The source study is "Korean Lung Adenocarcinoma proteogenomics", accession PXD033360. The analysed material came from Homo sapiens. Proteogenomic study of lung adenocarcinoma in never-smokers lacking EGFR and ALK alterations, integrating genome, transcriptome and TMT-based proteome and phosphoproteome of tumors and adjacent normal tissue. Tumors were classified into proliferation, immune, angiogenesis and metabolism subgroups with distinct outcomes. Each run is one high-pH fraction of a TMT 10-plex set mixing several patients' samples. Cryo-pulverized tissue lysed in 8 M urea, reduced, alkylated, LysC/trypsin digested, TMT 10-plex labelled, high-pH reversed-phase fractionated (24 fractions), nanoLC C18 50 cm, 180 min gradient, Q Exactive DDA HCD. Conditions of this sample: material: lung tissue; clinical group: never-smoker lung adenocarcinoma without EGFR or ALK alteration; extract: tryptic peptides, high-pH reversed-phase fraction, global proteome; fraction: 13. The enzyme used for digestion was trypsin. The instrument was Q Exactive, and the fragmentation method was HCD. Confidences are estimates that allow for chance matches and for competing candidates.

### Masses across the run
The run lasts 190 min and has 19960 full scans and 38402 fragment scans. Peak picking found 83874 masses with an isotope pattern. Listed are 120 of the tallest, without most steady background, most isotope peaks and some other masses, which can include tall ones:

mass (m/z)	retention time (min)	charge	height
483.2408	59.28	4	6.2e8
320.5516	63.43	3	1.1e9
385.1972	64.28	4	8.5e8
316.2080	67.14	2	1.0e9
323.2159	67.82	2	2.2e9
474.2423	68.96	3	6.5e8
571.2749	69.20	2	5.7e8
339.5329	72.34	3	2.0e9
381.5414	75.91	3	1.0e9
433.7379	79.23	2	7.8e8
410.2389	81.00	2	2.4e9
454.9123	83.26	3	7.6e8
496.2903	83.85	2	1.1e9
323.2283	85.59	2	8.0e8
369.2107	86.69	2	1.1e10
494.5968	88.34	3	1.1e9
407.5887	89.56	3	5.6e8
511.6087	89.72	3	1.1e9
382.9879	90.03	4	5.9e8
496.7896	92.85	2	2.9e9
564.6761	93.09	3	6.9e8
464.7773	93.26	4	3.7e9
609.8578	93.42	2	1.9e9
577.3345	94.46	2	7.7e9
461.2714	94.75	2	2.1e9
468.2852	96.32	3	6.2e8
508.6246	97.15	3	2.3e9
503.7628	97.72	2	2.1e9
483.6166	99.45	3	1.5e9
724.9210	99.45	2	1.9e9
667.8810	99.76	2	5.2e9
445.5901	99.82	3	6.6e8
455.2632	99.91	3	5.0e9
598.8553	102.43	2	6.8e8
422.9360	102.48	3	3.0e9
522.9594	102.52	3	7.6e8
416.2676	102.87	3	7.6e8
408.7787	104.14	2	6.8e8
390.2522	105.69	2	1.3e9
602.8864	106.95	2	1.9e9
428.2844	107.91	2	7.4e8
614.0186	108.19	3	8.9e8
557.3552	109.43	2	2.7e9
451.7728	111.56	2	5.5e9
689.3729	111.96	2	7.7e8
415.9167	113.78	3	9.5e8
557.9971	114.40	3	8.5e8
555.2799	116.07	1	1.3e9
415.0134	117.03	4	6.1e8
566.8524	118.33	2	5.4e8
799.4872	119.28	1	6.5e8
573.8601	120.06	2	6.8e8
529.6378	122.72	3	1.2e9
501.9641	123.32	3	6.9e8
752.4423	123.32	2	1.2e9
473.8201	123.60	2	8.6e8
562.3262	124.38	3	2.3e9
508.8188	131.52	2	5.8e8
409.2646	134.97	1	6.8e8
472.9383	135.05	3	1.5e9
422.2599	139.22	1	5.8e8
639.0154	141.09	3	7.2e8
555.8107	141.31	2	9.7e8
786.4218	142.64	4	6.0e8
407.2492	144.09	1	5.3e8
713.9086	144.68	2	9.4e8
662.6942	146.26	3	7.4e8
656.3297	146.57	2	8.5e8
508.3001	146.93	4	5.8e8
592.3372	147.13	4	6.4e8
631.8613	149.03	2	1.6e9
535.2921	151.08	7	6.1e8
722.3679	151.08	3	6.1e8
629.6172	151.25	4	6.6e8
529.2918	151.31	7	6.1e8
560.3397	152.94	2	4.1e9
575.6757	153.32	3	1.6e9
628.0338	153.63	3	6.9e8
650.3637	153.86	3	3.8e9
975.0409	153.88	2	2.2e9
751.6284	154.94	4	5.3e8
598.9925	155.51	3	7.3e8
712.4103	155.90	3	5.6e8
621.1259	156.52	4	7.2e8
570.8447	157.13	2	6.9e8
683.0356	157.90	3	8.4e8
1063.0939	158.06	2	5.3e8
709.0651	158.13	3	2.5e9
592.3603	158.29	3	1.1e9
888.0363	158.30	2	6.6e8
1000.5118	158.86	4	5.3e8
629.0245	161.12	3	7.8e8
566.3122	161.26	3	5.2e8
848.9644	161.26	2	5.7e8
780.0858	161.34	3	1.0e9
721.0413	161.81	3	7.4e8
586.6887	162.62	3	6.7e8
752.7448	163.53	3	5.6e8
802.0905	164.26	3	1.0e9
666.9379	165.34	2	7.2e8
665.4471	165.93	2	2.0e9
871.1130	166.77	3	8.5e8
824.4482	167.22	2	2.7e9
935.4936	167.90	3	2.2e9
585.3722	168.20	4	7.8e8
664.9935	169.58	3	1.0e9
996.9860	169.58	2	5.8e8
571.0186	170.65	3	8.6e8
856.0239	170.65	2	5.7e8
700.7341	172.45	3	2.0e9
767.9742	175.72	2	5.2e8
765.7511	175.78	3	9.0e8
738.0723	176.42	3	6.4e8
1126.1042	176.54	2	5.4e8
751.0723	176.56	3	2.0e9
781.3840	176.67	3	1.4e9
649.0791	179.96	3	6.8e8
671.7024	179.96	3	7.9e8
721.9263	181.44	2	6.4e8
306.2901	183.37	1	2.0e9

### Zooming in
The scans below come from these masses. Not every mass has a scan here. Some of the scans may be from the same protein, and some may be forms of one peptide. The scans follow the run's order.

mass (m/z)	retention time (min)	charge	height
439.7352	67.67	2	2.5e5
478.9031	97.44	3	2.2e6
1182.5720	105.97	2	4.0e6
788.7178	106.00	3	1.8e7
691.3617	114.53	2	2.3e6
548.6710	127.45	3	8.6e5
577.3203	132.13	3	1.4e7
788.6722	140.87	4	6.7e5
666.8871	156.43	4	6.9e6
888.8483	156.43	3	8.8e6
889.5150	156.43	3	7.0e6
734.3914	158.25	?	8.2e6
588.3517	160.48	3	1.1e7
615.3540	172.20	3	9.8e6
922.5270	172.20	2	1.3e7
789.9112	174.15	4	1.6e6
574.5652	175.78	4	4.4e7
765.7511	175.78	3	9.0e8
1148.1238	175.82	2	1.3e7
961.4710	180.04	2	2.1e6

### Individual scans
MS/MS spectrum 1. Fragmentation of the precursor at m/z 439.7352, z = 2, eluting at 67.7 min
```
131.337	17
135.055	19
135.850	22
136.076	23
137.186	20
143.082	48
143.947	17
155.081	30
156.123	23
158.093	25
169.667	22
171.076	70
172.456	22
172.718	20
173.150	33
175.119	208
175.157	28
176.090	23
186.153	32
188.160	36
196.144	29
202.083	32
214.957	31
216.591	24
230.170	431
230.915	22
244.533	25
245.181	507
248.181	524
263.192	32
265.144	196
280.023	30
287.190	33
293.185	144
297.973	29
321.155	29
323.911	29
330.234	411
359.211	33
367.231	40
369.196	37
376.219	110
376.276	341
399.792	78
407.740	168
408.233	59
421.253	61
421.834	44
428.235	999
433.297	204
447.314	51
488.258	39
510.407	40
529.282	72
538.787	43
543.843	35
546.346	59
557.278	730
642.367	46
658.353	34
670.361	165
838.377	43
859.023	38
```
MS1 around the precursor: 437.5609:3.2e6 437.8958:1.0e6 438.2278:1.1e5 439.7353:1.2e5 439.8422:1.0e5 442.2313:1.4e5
Fragment ions: no ion series assigned
Putative IDs: not identified

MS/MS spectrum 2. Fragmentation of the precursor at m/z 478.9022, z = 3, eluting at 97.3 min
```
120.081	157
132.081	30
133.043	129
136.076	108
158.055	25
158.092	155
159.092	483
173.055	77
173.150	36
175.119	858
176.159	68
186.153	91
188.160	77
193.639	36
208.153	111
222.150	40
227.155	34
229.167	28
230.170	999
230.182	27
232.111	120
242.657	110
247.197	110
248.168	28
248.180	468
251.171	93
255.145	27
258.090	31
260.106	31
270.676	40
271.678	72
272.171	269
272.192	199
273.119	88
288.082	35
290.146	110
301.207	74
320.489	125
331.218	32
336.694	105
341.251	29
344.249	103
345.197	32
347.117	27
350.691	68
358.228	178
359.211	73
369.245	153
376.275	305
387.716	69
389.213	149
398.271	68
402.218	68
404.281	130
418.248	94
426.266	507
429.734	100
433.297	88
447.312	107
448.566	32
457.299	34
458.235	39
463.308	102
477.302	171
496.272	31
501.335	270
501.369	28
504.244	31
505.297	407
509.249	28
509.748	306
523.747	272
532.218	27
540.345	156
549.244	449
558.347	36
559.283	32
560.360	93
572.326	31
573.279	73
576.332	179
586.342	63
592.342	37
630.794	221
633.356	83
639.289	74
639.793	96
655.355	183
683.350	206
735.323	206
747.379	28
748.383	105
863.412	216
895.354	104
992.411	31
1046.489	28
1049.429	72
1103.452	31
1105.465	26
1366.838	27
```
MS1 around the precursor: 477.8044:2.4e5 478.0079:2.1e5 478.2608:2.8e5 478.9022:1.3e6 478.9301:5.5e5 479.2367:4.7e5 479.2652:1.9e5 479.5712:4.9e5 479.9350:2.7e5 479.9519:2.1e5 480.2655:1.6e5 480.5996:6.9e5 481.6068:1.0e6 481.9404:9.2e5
Fragment ions: 175.12: y1; 290.15: y2; 389.21: y3; 549.24: y4; 735.32: y5; 895.35: y6; 992.41: y7; 1049.43: y8; 193.64: b1 2+; 222.15: b2 2+; 540.35: b3; 270.68: b3 2+; 350.69: b4 2+; 1046.49: b6; 523.75: b6 2+; 573.28: b7 2+; 630.79: b8 2+; 158.09: y1-NH3; 273.12: y2-NH3; 532.22: y4-NH3; 426.27: b2-NH3; 683.35: b4-NH3; 133.04: Imm-C(cam); 159.09: Imm-W; 230.17: whole tag
Putative IDs: {"(+229.16)-RGPC(+57.02)WC(+57.02)VDR": "near certain, 99%"}
From: Insulin-like growth factor-binding protein 6 (IGFBP6, P24592)

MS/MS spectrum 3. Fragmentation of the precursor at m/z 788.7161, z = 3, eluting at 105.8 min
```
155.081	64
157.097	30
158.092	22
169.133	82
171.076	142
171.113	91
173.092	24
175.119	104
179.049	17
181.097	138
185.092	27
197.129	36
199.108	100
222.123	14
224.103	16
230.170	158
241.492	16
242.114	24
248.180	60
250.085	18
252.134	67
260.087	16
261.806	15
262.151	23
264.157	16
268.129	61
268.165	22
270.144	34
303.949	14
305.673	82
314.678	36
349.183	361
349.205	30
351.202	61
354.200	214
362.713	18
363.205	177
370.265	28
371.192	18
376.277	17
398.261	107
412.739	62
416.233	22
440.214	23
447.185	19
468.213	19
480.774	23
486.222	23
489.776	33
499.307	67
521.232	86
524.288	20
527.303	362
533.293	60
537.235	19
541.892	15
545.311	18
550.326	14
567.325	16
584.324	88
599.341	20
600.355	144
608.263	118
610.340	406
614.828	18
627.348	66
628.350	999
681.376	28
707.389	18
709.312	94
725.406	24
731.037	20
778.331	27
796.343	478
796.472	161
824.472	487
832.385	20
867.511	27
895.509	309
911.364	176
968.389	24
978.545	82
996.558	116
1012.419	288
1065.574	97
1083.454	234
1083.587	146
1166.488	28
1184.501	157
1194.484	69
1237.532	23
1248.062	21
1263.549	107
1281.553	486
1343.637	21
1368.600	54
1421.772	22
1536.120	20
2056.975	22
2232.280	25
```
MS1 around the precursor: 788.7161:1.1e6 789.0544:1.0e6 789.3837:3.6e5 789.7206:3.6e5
Fragment ions: 175.12: y1; 262.15: y2; 349.18: y3; 521.23: y5; 608.26: y6; 709.31: y7; 796.34: y8; 911.36: y9; 1012.42: y10; 1083.45: y11; 1184.50: y12; 1281.55: y13; 1368.60: y14; 398.26: b2; 527.30: b3; 628.35: b4; 725.41: b5; 824.47: b6; 895.51: b7; 996.56: b8; 1083.59: b9; 158.09: y1-NH3; 447.19: y4-NH3; 778.33: y8-H2O; 1166.49: y12-H2O; 1263.55: y13-H2O; 610.34: b4-H2O; 707.39: b5-H2O; 978.55: b8-H2O; 1065.57: b9-H2O; 370.27: a2; 499.31: a3; 600.36: a4; 796.47: a6; 867.51: a7; 155.08: internal AT-H2O; 157.10: internal SP-CO; 169.13: internal PV-CO; 171.11: internal VA; 173.09: internal AT; 181.10: internal TP-H2O; 185.09: internal SP; 197.13: internal PV; 199.11: internal TP; 252.13: internal PTA-H2O; 260.09: internal SGD; 268.17: internal PVA; 270.14: internal PTA; 371.19: internal PTAT; 486.22: internal PTATD; 230.17: whole tag
Putative IDs: {"(+229.16)-PAETPVATSPTATDSTSGDSSR": "near certain, 99%"}
From: UV excision repair protein RAD23 homolog B (RAD23B, P54727)

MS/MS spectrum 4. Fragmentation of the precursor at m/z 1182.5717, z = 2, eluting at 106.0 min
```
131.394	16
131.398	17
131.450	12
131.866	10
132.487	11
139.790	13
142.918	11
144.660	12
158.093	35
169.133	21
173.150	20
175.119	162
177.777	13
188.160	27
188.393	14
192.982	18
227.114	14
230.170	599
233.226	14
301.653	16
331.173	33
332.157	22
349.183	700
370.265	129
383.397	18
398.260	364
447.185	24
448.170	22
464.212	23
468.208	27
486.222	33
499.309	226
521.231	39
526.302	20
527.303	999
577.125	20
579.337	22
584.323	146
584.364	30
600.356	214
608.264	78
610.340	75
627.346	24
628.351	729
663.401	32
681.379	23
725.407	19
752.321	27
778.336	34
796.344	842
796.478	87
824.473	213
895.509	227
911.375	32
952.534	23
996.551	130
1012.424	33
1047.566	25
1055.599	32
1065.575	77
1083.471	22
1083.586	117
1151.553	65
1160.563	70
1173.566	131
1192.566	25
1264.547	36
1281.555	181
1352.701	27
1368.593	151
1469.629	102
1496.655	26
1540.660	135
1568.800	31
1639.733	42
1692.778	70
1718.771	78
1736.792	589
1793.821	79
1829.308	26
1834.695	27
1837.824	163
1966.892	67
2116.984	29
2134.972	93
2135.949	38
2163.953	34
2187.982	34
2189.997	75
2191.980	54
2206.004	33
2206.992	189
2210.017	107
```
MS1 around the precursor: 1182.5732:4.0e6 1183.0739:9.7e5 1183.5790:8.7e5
Same neutral mass as scan 3, at another charge and at about the same time. Recurring here: scan 3's y5, y6, y8, y9, y10, y11, y13 and y14.
Fragment ions: 175.12: y1; 349.18: y3; 464.21: y4; 521.23: y5; 608.26: y6; 796.34: y8; 911.38: y9; 1012.42: y10; 1083.47: y11; 1281.56: y13; 1368.59: y14; 1469.63: y15; 1540.66: y16; 1639.73: y17; 1736.79: y18; 1837.82: y19; 1966.89: y20; 398.26: b2; 527.30: b3; 628.35: b4; 725.41: b5; 824.47: b6; 895.51: b7; 996.55: b8; 1083.59: b9; 1352.70: b12; 1568.80: b14; 2190.00: b21; 158.09: y1-NH3; 331.17: y3-H2O; 332.16: y3-NH3; 447.19: y4-NH3; 778.34: y8-H2O; 1264.55: y13-NH3; 1718.77: y18-H2O; 610.34: b4-H2O; 1065.58: b9-H2O; 370.27: a2; 499.31: a3; 600.36: a4; 796.48: a6; 1055.60: a9; 1173.57: parent-H2O 2+; 486.22: internal PTATD; 230.17: whole tag
Putative IDs: {"(+229.16)-PAETPVATSPTATDSTSGDSSR": "near certain, 99%"}
From: UV excision repair protein RAD23 homolog B (RAD23B, P54727)

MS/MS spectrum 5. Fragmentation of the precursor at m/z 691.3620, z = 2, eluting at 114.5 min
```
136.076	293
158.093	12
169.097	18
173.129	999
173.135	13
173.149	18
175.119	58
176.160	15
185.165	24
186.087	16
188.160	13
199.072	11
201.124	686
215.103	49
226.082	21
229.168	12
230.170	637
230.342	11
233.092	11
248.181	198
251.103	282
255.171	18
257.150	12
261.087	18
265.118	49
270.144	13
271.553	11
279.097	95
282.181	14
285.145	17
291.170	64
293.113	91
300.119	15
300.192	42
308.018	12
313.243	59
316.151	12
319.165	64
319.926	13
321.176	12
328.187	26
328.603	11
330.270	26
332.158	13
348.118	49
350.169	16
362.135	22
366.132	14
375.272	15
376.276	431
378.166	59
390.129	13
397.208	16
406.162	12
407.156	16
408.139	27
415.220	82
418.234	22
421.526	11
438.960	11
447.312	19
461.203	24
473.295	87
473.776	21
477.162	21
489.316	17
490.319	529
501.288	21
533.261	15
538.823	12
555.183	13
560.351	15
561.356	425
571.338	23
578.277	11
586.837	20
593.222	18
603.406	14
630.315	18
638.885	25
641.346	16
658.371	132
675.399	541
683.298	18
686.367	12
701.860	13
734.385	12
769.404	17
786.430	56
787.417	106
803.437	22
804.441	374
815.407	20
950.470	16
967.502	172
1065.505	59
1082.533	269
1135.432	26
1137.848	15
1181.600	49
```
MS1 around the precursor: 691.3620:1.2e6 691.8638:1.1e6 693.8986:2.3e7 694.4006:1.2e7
Fragment ions: 376.28: y1; 490.32: y2; 561.36: y3; 675.40: y4; 804.44: y5; 967.50: y6; 1082.53: y7; 1181.60: y8; 201.12: b2; 300.19: b3; 415.22: b4; 578.28: b5; 473.30: y2-NH3; 658.37: y4-NH3; 786.43: y5-H2O; 787.42: y5-NH3; 950.47: y6-NH3; 1065.51: y7-NH3; 533.26: y7-NH3 2+; 282.18: b3-H2O; 397.21: b4-H2O; 173.13: a2; 158.09: internal NA-CO; 186.09: internal NA; 215.10: internal VD; 251.10: internal DY-CO; 265.12: internal YE-CO; 279.10: internal DY; 293.11: internal YE; 328.19: internal LVD; 378.17: internal VDY; 390.13: internal DYE-H2O; 407.16: internal YEN; 408.14: internal DYE; 136.08: Imm-Y; 230.17: whole tag
Putative IDs: {"SLVDYENANK(+229.16)": "near certain, 99%"}
From: Sorting nexin-6 (SNX6, Q9UNH7)

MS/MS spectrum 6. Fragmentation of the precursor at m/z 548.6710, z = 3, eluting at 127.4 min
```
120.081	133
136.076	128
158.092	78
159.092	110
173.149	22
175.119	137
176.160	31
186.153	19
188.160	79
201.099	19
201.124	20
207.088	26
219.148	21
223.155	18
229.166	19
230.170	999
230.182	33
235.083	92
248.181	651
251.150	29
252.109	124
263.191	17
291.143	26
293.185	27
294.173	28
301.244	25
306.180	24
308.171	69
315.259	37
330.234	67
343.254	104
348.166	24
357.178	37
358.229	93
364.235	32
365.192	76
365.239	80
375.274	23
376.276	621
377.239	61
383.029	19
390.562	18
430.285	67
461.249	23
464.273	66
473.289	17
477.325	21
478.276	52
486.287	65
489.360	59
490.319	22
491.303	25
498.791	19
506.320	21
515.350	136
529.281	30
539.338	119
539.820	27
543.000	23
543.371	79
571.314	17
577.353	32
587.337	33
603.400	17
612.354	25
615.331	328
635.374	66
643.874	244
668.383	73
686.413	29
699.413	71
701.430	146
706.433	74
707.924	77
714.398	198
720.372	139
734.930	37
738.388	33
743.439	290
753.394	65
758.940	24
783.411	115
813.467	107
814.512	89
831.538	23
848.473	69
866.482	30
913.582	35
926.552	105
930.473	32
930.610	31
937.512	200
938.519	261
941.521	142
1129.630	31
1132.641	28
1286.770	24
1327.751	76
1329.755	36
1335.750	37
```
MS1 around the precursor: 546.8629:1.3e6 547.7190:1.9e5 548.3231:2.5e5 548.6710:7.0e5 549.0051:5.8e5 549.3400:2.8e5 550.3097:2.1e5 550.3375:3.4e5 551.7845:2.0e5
Fragment ions: 376.28: y1; 831.54: y4; 930.61: y5; 1286.77: y8; 358.23: b1; 486.29: b2; 615.33: b3; 714.40: b4; 813.47: b5; 926.55: b6; 701.43: y3-NH3; 814.51: y4-NH3; 913.58: y5-NH3; 635.37: y8-NH3 2+; 330.23: a1; 587.34: a3; 543.00: parent-NH3 3+; 357.18: internal QEV; 159.09: Imm-W; 230.17: whole tag
Putative IDs: {"(+229.16)-QQEVVLWRK(+229.16)": "near certain, 99%"}
From: Vacuolar protein sorting-associated protein 26B (VPS26B, Q4G0F5)

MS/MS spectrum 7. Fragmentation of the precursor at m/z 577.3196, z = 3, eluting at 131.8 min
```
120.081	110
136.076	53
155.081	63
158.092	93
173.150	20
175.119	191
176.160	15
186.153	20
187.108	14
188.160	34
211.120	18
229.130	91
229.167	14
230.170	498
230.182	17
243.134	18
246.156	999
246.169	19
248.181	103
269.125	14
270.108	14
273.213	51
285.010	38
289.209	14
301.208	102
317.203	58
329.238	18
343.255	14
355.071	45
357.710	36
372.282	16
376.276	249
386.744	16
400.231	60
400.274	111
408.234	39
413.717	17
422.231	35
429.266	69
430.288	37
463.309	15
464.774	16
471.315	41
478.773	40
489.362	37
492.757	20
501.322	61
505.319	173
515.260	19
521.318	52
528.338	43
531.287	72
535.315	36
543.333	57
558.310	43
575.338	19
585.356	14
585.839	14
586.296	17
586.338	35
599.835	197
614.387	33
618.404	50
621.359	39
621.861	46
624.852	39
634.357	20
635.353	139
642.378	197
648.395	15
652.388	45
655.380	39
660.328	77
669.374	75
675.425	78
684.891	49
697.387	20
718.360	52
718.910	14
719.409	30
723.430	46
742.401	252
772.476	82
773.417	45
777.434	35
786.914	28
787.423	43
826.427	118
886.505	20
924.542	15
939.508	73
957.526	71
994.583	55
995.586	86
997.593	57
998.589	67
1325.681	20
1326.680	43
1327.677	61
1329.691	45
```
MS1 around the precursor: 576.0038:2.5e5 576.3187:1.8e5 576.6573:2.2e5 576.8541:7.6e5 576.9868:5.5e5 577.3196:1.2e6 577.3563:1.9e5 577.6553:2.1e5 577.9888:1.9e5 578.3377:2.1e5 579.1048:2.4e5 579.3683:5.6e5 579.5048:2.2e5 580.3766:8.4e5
Fragment ions: 175.12: y1; 246.16: y2; 531.29: y5; 660.33: y6; 773.42: y7; 886.51: y8; 301.21: b1; 429.27: b2; 558.31: b3; 357.71: b4 2+; 422.23: b5 2+; 478.77: b6 2+; 535.32: b7 2+; 599.84: b8 2+; 635.35: b9 2+; 684.89: b10 2+; 742.40: b11 2+; 158.09: y1-NH3; 229.13: y2-NH3; 697.39: b4-NH3; 826.43: b5-NH3; 413.72: b5-NH3 2+; 939.51: b6-NH3; 273.21: a1; 243.13: internal EL; 230.17: whole tag
Putative IDs: {"(+229.16)-AQERELLEAVDAR isolated at M+1": "near certain, 99%"}
From: Protein PML (PML, P29590)

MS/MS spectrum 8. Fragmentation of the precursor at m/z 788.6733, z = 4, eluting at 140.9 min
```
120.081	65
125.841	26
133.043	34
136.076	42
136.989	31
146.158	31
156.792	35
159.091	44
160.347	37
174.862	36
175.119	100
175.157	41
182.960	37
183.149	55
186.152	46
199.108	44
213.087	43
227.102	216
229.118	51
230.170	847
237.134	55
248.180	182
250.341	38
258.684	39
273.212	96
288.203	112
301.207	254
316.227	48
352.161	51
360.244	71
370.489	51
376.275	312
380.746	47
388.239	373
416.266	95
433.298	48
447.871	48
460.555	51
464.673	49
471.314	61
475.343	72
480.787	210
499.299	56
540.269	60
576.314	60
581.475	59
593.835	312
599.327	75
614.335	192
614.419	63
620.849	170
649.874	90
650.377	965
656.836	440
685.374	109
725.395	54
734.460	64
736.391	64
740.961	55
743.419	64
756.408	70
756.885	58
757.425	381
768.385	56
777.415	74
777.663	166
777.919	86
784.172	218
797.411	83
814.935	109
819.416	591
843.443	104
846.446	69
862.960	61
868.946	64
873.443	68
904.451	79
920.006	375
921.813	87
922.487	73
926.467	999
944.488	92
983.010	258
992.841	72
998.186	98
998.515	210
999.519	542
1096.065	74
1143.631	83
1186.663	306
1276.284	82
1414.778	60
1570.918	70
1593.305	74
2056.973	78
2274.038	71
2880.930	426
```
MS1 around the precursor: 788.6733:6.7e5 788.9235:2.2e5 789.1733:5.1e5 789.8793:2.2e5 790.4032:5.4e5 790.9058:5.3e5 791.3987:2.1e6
Fragment ions: 376.28: y1; 475.34: y2; 316.23: y3 2+; 380.75: y4 2+; 416.27: y5 2+; 480.79: y6 2+; 1186.66: y8; 593.84: y8 2+; 650.38: y9 2+; 1414.78: y10; 757.43: y11 2+; 814.94: y12 2+; 920.01: y14 2+; 846.45: y21 3+; 921.81: y23 3+; 301.21: b1; 388.24: b2; 614.34: b4; 685.37: b5; 756.41: b6; 843.44: b7; 944.49: b8; 599.33: b10 2+; 656.84: b11 2+; 819.42: b14 2+; 868.95: b15 2+; 926.47: b16 2+; 983.01: b17 2+; 1096.07: b19 2+; 614.42: y3-NH3; 862.96: y13-NH3 2+; 273.21: a1; 360.24: a2; 784.17: parent-NH3 4+; 199.11: internal TP; 213.09: internal DP; 227.10: internal PE; 229.12: internal ID; 540.27: internal PIDVD; 230.17: whole tag
Putative IDs: {"(+229.16)-ASPEAASTPRDPIDVDLPEEAERVK(+229.16) isolated at M+1": "near certain, 99%"}
From: Protein PML (PML, P29590)

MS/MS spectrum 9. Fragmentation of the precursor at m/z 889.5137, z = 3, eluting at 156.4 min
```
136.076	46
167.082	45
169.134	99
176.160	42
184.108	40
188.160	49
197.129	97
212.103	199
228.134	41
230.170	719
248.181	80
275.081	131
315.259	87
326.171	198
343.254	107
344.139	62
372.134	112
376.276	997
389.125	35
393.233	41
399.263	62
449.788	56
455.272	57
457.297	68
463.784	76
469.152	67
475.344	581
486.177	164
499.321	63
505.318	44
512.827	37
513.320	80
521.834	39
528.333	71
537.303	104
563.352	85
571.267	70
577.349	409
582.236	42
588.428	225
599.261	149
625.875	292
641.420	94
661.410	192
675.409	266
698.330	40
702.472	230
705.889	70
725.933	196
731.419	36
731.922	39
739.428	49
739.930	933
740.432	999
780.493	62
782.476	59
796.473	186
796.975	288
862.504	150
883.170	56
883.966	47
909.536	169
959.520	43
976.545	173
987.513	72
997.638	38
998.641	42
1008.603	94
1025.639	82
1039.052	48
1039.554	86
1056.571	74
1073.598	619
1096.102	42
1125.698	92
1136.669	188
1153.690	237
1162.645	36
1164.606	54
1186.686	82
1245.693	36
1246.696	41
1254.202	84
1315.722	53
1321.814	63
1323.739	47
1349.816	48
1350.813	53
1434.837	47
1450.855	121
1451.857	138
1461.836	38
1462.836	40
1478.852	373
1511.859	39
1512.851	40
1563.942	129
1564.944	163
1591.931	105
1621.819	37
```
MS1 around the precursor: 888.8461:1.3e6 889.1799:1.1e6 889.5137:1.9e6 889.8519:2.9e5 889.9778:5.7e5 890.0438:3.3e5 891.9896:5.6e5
Fragment ions: 376.28: y1; 475.34: y2; 588.43: y3; 702.47: y4; 862.50: y5; 976.55: y6; 1073.60: y7; 537.30: y7 2+; 1186.69: y8; 1315.72: y9; 1511.86: y11; 343.25: b1; 457.30: b2; 528.33: b3; 641.42: b4; 399.26: b5 2+; 463.78: b6 2+; 1025.64: b7; 513.32: b7 2+; 1153.69: b8; 577.35: b8 2+; 625.88: b9 2+; 1349.82: b10; 675.41: b10 2+; 1478.85: b11; 739.93: b11 2+; 1591.93: b12; 796.47: b12 2+; 1039.05: b16 2+; 959.52: y6-NH3; 1056.57: y7-NH3; 1096.10: y17-NH3 2+; 780.49: b5-NH3; 909.54: b6-NH3; 455.27: b6-NH3 2+; 1008.60: b7-NH3; 1136.67: b8-NH3; 1461.84: b11-NH3; 731.42: b11-NH3 2+; 315.26: a1; 997.64: a7; 1125.70: a8; 1321.81: a10; 1450.86: a11; 1563.94: a12; 883.17: parent-NH3 3+; 169.13: internal PV-CO; 184.11: internal PN-CO; 197.13: internal PV; 212.10: internal PN; 228.13: internal VQ; 275.08: internal NC(+57.02); 326.17: internal PVE; 372.13: internal PNC(+57.02); 389.13: internal NC(+57.02)N; 486.18: internal PNC(+57.02)N; 599.26: internal PNC(+57.02)NL; 698.33: internal PNC(+57.02)NLV; 230.17: whole tag; 731.92: b11-NH3 2+ iso1; 740.43: b11 2+ iso1; 796.98: b12 2+ iso1; 998.64: a7 iso1; 1039.55: b16 2+ iso1; 1350.81: b10 iso1; 1451.86: a11 iso1; 1462.84: b11-NH3 iso1; 1512.85: y11 iso1; 1564.94: a12 iso1
Putative IDs: {"(+229.16)-LNALREVQPVELPNC(+57.02)NLVK(+229.16) isolated at M+2": "near certain, 99%"}
From: Serum paraoxonase/arylesterase 1 (PON1, P27169)

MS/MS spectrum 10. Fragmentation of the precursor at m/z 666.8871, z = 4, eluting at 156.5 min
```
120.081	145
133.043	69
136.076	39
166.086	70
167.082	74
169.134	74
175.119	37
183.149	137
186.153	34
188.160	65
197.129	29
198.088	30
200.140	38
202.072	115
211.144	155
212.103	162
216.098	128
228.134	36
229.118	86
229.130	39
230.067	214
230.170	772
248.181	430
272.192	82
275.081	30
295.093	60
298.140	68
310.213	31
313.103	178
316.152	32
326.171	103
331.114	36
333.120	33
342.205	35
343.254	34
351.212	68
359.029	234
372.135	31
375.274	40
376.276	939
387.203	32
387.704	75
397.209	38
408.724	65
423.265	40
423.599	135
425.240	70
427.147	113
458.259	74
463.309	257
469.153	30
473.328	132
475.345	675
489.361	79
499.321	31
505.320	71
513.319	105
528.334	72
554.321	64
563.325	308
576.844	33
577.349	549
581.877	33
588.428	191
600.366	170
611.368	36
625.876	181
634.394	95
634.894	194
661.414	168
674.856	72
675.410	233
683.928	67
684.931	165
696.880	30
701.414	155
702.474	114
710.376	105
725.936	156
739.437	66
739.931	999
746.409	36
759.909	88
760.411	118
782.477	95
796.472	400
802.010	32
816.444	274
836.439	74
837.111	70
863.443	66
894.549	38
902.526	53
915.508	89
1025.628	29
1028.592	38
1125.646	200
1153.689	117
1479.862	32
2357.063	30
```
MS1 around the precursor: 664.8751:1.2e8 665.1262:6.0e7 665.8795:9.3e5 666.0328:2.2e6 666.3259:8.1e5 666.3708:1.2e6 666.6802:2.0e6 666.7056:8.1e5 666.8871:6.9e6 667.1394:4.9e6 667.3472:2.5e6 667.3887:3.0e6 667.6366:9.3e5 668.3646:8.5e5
Fragment ions: 376.28: y1; 475.35: y2; 588.43: y3; 702.47: y4; 343.25: b1; 528.33: b3; 1025.63: b7; 513.32: b7 2+; 1153.69: b8; 577.35: b8 2+; 625.88: b9 2+; 675.41: b10 2+; 739.93: b11 2+; 796.47: b12 2+; 326.17: internal PVE; 342.21: internal VEL; 372.14: internal PNC(+57.02); 133.04: Imm-C(cam); 230.17: whole tag
Putative IDs: {"(+229.16)-LNALREVQPVELPNC(+57.02)NLVK(+229.16)": "near certain, 99%"}
From: Serum paraoxonase/arylesterase 1 (PON1, P27169)

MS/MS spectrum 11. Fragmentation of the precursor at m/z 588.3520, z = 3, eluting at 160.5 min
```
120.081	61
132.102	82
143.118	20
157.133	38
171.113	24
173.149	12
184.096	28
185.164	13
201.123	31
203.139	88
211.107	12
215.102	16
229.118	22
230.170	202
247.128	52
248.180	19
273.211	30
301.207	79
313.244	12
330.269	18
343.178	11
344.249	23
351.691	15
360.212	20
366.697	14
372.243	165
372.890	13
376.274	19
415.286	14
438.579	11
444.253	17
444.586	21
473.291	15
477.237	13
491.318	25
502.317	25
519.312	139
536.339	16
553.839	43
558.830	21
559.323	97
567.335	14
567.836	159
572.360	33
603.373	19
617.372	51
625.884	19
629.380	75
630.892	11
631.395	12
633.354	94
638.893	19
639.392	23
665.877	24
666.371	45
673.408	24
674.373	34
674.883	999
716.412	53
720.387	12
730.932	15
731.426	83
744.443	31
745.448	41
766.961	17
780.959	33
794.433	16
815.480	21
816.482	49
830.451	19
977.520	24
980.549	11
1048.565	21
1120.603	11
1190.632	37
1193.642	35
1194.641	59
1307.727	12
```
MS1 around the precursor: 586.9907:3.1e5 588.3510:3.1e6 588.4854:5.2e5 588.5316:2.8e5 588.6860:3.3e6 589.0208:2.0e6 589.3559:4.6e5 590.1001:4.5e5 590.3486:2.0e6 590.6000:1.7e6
Fragment ions: 132.10: y1; 203.14: y2; 629.38: y6; 301.21: b1; 372.24: b2; 519.31: b3; 633.35: b4; 720.39: b5; 567.84: b7 2+; 617.37: b8 2+; 674.88: b9 2+; 731.43: b10 2+; 780.96: b11 2+; 816.48: b12 2+; 558.83: b7-H2O 2+; 559.32: b7-NH3 2+; 665.88: b9-H2O 2+; 666.37: b9-NH3 2+; 273.21: a1; 344.25: a2; 491.32: a3; 143.12: internal VA-CO; 171.11: internal VA; 201.12: internal DI-CO; 215.10: internal VD; 229.12: internal DI; 415.29: internal GK(+229.16); 502.32: internal SGK(+229.16); 572.36: internal K(+229.16)VD; 120.08: Imm-F; 230.17: whole tag
Putative IDs: {"(+229.16)-AAFNSGK(+229.16)VDIVAI": "near certain, 99%"}
From: Glyceraldehyde-3-phosphate dehydrogenase (GAPDH, P04406)

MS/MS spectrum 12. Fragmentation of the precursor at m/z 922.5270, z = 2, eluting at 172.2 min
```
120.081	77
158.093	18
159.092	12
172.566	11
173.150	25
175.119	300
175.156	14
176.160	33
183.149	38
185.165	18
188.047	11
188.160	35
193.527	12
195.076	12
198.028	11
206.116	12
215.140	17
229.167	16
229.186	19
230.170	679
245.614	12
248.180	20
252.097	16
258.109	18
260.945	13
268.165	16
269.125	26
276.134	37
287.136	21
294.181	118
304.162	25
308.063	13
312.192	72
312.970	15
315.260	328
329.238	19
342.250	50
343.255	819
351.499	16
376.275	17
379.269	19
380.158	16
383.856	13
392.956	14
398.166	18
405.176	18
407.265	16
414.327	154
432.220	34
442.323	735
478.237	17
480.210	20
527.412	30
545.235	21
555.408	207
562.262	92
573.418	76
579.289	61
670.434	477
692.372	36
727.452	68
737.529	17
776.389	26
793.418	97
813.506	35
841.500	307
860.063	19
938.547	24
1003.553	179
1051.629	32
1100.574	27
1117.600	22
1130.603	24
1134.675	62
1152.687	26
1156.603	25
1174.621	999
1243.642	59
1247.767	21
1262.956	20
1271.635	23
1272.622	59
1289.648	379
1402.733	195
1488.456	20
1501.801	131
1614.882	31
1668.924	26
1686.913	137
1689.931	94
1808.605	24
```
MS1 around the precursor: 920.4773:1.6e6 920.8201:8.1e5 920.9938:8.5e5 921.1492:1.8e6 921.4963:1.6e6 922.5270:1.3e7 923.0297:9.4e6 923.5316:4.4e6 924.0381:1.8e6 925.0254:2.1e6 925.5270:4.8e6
Fragment ions: 175.12: y1; 304.16: y2; 432.22: y3; 579.29: y4; 692.37: y5; 793.42: y6; 1003.55: y8; 1117.60: y9; 1174.62: y10; 1289.65: y11; 1402.73: y12; 1501.80: y13; 343.26: b1; 442.32: b2; 555.41: b3; 670.43: b4; 727.45: b5; 841.50: b6; 938.55: b7; 1051.63: b8; 1152.69: b9; 158.09: y1-NH3; 287.14: y2-NH3; 562.26: y4-NH3; 776.39: y6-NH3; 1100.57: y9-NH3; 1156.60: y10-H2O; 1271.64: y11-H2O; 1272.62: y11-NH3; 1134.68: b9-H2O; 1247.77: b10-H2O; 315.26: a1; 414.33: a2; 527.41: a3; 813.51: a6; 215.14: internal IT; 258.11: internal QE; 269.13: internal GNP; 276.13: internal FQ; 294.18: internal PIT-H2O; 312.19: internal PIT; 405.18: internal FQE; 120.08: Imm-F; 230.17: whole tag
Putative IDs: {"(+229.16)-LVIN(+0.98)GNPITIFQER": "near certain, 99%"}
From: Glyceraldehyde-3-phosphate dehydrogenase (GAPDH, P04406)

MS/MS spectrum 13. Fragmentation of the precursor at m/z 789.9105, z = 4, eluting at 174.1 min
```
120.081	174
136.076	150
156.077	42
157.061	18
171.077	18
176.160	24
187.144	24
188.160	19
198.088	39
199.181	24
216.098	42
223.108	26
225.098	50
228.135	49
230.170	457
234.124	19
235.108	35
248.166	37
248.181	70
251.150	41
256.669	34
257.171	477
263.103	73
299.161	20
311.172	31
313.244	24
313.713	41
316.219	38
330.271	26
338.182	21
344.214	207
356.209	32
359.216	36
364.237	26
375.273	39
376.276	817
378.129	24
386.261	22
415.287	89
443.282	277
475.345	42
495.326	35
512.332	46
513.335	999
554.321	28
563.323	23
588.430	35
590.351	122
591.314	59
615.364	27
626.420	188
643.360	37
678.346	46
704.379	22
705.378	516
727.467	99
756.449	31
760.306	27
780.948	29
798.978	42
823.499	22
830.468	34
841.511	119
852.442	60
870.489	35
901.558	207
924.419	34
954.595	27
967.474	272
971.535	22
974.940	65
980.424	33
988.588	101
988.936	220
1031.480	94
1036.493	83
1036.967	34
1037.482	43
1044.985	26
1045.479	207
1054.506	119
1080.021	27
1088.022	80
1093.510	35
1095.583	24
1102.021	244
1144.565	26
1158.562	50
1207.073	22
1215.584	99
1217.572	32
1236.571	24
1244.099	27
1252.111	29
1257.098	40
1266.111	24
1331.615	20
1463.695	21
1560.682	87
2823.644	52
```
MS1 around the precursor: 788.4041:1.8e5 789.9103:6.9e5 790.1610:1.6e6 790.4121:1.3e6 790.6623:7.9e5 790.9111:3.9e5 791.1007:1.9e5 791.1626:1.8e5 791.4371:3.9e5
Fragment ions: 376.28: y1; 513.34: y2; 257.17: y2 2+; 626.42: y3; 313.71: y3 2+; 727.47: y4; 364.24: y4 2+; 841.51: y5; 954.60: y6; 798.98: y11 2+; 1095.58: y16 2+; 344.21: b1; 443.28: b2; 590.35: b3; 705.38: b4; 852.44: b5; 967.47: b6; 1054.51: b7; 1217.57: b8; 1331.62: b9; 1560.68: b11; 924.42: b13 2+; 988.94: b14 2+; 1045.48: b15 2+; 1102.02: b16 2+; 1158.56: b17 2+; 1215.58: b18 2+; 1266.11: b19 2+; 495.33: y2-H2O; 823.50: y5-H2O; 1036.49: b7-H2O; 1037.48: b7-NH3; 980.42: b14-NH3 2+; 1036.97: b15-NH3 2+; 1093.51: b16-NH3 2+; 1207.07: b18-NH3 2+; 1257.10: b19-H2O 2+; 316.22: a1; 415.29: a2; 198.09: internal NT-H2O; 216.10: internal NT; 228.14: internal IN; 235.11: internal FD-CO; 251.15: internal LH; 263.10: internal FD; 378.13: internal DFD; 120.08: Imm-F; 136.08: Imm-Y; 230.17: whole tag
Putative IDs: {"(+229.16)-NVFDFDSYNNDMREILINTLHK(+229.16)": "near certain, 99%"}
From: von Willebrand factor A domain-containing protein 8 (VWA8, A3KMH1)

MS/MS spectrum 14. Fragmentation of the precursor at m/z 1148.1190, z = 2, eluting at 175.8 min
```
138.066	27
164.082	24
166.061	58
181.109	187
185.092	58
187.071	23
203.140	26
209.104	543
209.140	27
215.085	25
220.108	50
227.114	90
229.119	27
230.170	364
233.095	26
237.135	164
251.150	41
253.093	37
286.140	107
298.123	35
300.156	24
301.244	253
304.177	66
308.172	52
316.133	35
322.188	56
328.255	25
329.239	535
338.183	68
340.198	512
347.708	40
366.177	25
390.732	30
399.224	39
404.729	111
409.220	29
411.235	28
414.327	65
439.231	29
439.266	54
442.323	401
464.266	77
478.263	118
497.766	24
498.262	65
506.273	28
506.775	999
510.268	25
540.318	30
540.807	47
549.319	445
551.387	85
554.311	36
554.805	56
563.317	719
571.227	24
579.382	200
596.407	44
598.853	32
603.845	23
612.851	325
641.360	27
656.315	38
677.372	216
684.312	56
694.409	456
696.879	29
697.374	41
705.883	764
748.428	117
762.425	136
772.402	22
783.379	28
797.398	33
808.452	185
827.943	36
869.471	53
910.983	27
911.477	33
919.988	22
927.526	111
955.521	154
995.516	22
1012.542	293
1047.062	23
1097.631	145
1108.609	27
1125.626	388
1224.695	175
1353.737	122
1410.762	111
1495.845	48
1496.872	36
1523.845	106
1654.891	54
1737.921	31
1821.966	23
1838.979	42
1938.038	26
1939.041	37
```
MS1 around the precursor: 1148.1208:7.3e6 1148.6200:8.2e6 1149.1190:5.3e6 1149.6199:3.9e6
Fragment ions: 203.14: y2; 340.20: y3; 439.27: y4; 540.32: y5; 641.36: y6; 772.40: y7; 329.24: b1; 442.32: b2; 579.38: b3; 694.41: b4; 808.45: b5; 955.52: b6; 1012.54: b7; 1125.63: b8; 1224.70: b9; 612.85: b9 2+; 1353.74: b10; 677.37: b10 2+; 1410.76: b11; 705.88: b11 2+; 1523.85: b12; 762.43: b12 2+; 1654.89: b13; 827.94: b13 2+; 1047.06: b17 2+; 322.19: y3-H2O; 995.52: b7-NH3; 1108.61: b8-NH3; 603.85: b9-H2O 2+; 696.88: b11-H2O 2+; 697.37: b11-NH3 2+; 1737.92: b14-H2O; 869.47: b14-H2O 2+; 1838.98: b15-H2O; 919.99: b15-H2O 2+; 1938.04: b16-H2O; 301.24: a1; 414.33: a2; 551.39: a3; 927.53: a6; 1097.63: a8; 1495.85: a12; 181.11: internal HA-CO; 187.07: internal EG; 209.10: internal HA; 209.14: internal VH-CO; 215.09: internal MT-H2O; 229.12: internal VE; 233.10: internal MT; 237.14: internal VH; 251.15: internal IH; 253.09: internal HD; 286.14: internal VEG; 300.16: internal EGL; 308.17: internal VHA; 338.18: internal TVH; 366.18: internal IHD; 399.22: internal GIVE; 409.22: internal TVHA; 439.23: internal TTVH; 230.17: whole tag; 1939.04: b16-H2O iso1
Putative IDs: {"(+229.16)-VIHDNFGIVEGLMTTVHAI": "near certain, 99%"}
From: Glyceraldehyde-3-phosphate dehydrogenase (GAPDH, P04406)

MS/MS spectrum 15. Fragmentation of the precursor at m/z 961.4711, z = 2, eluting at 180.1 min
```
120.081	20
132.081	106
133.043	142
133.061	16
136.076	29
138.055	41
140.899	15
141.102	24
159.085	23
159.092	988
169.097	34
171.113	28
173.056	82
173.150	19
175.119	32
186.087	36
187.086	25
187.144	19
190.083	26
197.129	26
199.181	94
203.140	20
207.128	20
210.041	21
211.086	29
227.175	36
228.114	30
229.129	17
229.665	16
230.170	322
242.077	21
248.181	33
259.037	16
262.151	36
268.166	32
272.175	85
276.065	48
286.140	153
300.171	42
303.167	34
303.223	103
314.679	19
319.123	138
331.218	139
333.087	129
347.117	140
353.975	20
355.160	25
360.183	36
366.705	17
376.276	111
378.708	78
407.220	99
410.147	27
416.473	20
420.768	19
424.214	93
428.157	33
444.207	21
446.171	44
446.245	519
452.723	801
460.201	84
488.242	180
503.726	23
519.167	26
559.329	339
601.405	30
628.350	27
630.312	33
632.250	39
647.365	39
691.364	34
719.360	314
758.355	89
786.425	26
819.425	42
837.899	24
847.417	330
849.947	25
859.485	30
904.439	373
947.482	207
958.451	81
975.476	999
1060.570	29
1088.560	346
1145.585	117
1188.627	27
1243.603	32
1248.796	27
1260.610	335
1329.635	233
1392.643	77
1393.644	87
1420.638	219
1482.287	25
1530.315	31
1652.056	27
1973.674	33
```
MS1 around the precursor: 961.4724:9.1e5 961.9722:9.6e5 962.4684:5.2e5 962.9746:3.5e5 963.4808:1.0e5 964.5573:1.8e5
Fragment ions: 203.14: y2; 331.22: b1; 446.25: b2; 559.33: b3; 719.36: b4; 847.42: b5; 904.44: b6; 975.48: b7; 1088.56: b8; 1145.59: b9; 1260.61: b10; 1420.64: b11; 958.45: b7-NH3; 303.22: a1; 691.36: a4; 819.43: a5; 947.48: a7; 1060.57: a8; 1392.64: a11; 171.11: internal LG; 173.06: internal GD; 186.09: internal QG; 199.18: internal LL-CO; 227.18: internal LL; 272.18: internal WL-CO; 276.07: internal DC(+57.02); 286.14: internal LGD; 300.17: internal WL; 319.12: internal C(+57.02)W-CO; 333.09: internal GDC(+57.02); 347.12: internal C(+57.02)W; 446.17: internal LGDC(+57.02); 460.20: internal C(+57.02)WL; 519.17: internal GDC(+57.02)W; 133.04: Imm-C(cam); 159.09: Imm-W; 230.17: whole tag; 1393.64: a11 iso1
Putative IDs: {"(+229.16)-TDIC(+57.02)QGALGDC(+57.02)WLLA": "near certain, 99%"}
From: Calpain-1 catalytic subunit (CAPN1, P07384) (or a close relative)

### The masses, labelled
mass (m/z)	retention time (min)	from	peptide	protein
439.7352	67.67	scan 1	unlabelled	-
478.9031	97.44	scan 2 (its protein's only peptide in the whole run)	(+229.16)-RGPC(+57.02)WC(+57.02)VDR	IGFBP6 (rests on one peptide)
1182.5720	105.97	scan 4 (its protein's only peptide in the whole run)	(+229.16)-PAETPVATSPTATDSTSGDSSR	RAD23B (rests on one peptide)
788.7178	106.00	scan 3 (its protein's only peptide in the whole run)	(+229.16)-PAETPVATSPTATDSTSGDSSR	RAD23B (rests on one peptide)
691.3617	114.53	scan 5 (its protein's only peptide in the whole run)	SLVDYENANK(+229.16)	SNX6 (rests on one peptide)
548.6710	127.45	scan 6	(+229.16)-QQEVVLWRK(+229.16)	VPS26B
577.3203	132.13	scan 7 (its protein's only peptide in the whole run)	(+229.16)-AQERELLEAVDAR isolated at M+1	PML (rests on one peptide)
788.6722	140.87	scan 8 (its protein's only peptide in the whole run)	(+229.16)-ASPEAASTPRDPIDVDLPEEAERVK(+229.16) isolated at M+1	PML (rests on one peptide)
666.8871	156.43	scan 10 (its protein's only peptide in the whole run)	(+229.16)-LNALREVQPVELPNC(+57.02)NLVK(+229.16)	PON1 (rests on one peptide)
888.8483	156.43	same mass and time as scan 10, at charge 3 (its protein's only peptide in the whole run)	(+229.16)-LNALREVQPVELPNC(+57.02)NLVK(+229.16)	PON1 (rests on one peptide)
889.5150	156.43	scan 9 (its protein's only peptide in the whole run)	(+229.16)-LNALREVQPVELPNC(+57.02)NLVK(+229.16) isolated at M+2	PON1 (rests on one peptide)
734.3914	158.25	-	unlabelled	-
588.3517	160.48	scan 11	(+229.16)-AAFNSGK(+229.16)VDIVAI	GAPDH
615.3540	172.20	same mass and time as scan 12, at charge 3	(+229.16)-LVIN(+0.98)GNPITIFQER	GAPDH
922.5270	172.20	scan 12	(+229.16)-LVIN(+0.98)GNPITIFQER	GAPDH
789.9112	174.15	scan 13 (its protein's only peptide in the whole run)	(+229.16)-NVFDFDSYNNDMREILINTLHK(+229.16)	VWA8 (rests on one peptide)
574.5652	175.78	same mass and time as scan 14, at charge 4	(+229.16)-VIHDNFGIVEGLMTTVHAI	GAPDH
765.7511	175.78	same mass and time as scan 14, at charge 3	(+229.16)-VIHDNFGIVEGLMTTVHAI	GAPDH
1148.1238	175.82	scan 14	(+229.16)-VIHDNFGIVEGLMTTVHAI	GAPDH
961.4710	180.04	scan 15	(+229.16)-TDIC(+57.02)QGALGDC(+57.02)WLLA	CAPN1 (or a close relative)

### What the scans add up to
- Scans 7 and 8: 2 peptides of Protein PML (PML, P29590). These scans cover residues 292-304 and 402-426 of its 882 residues.
- Scans 11, 12 and 14: 3 peptides of Glyceraldehyde-3-phosphate dehydrogenase (GAPDH, P04406). These scans cover residues 21-33, 67-80 and 163-181 of its 335 residues.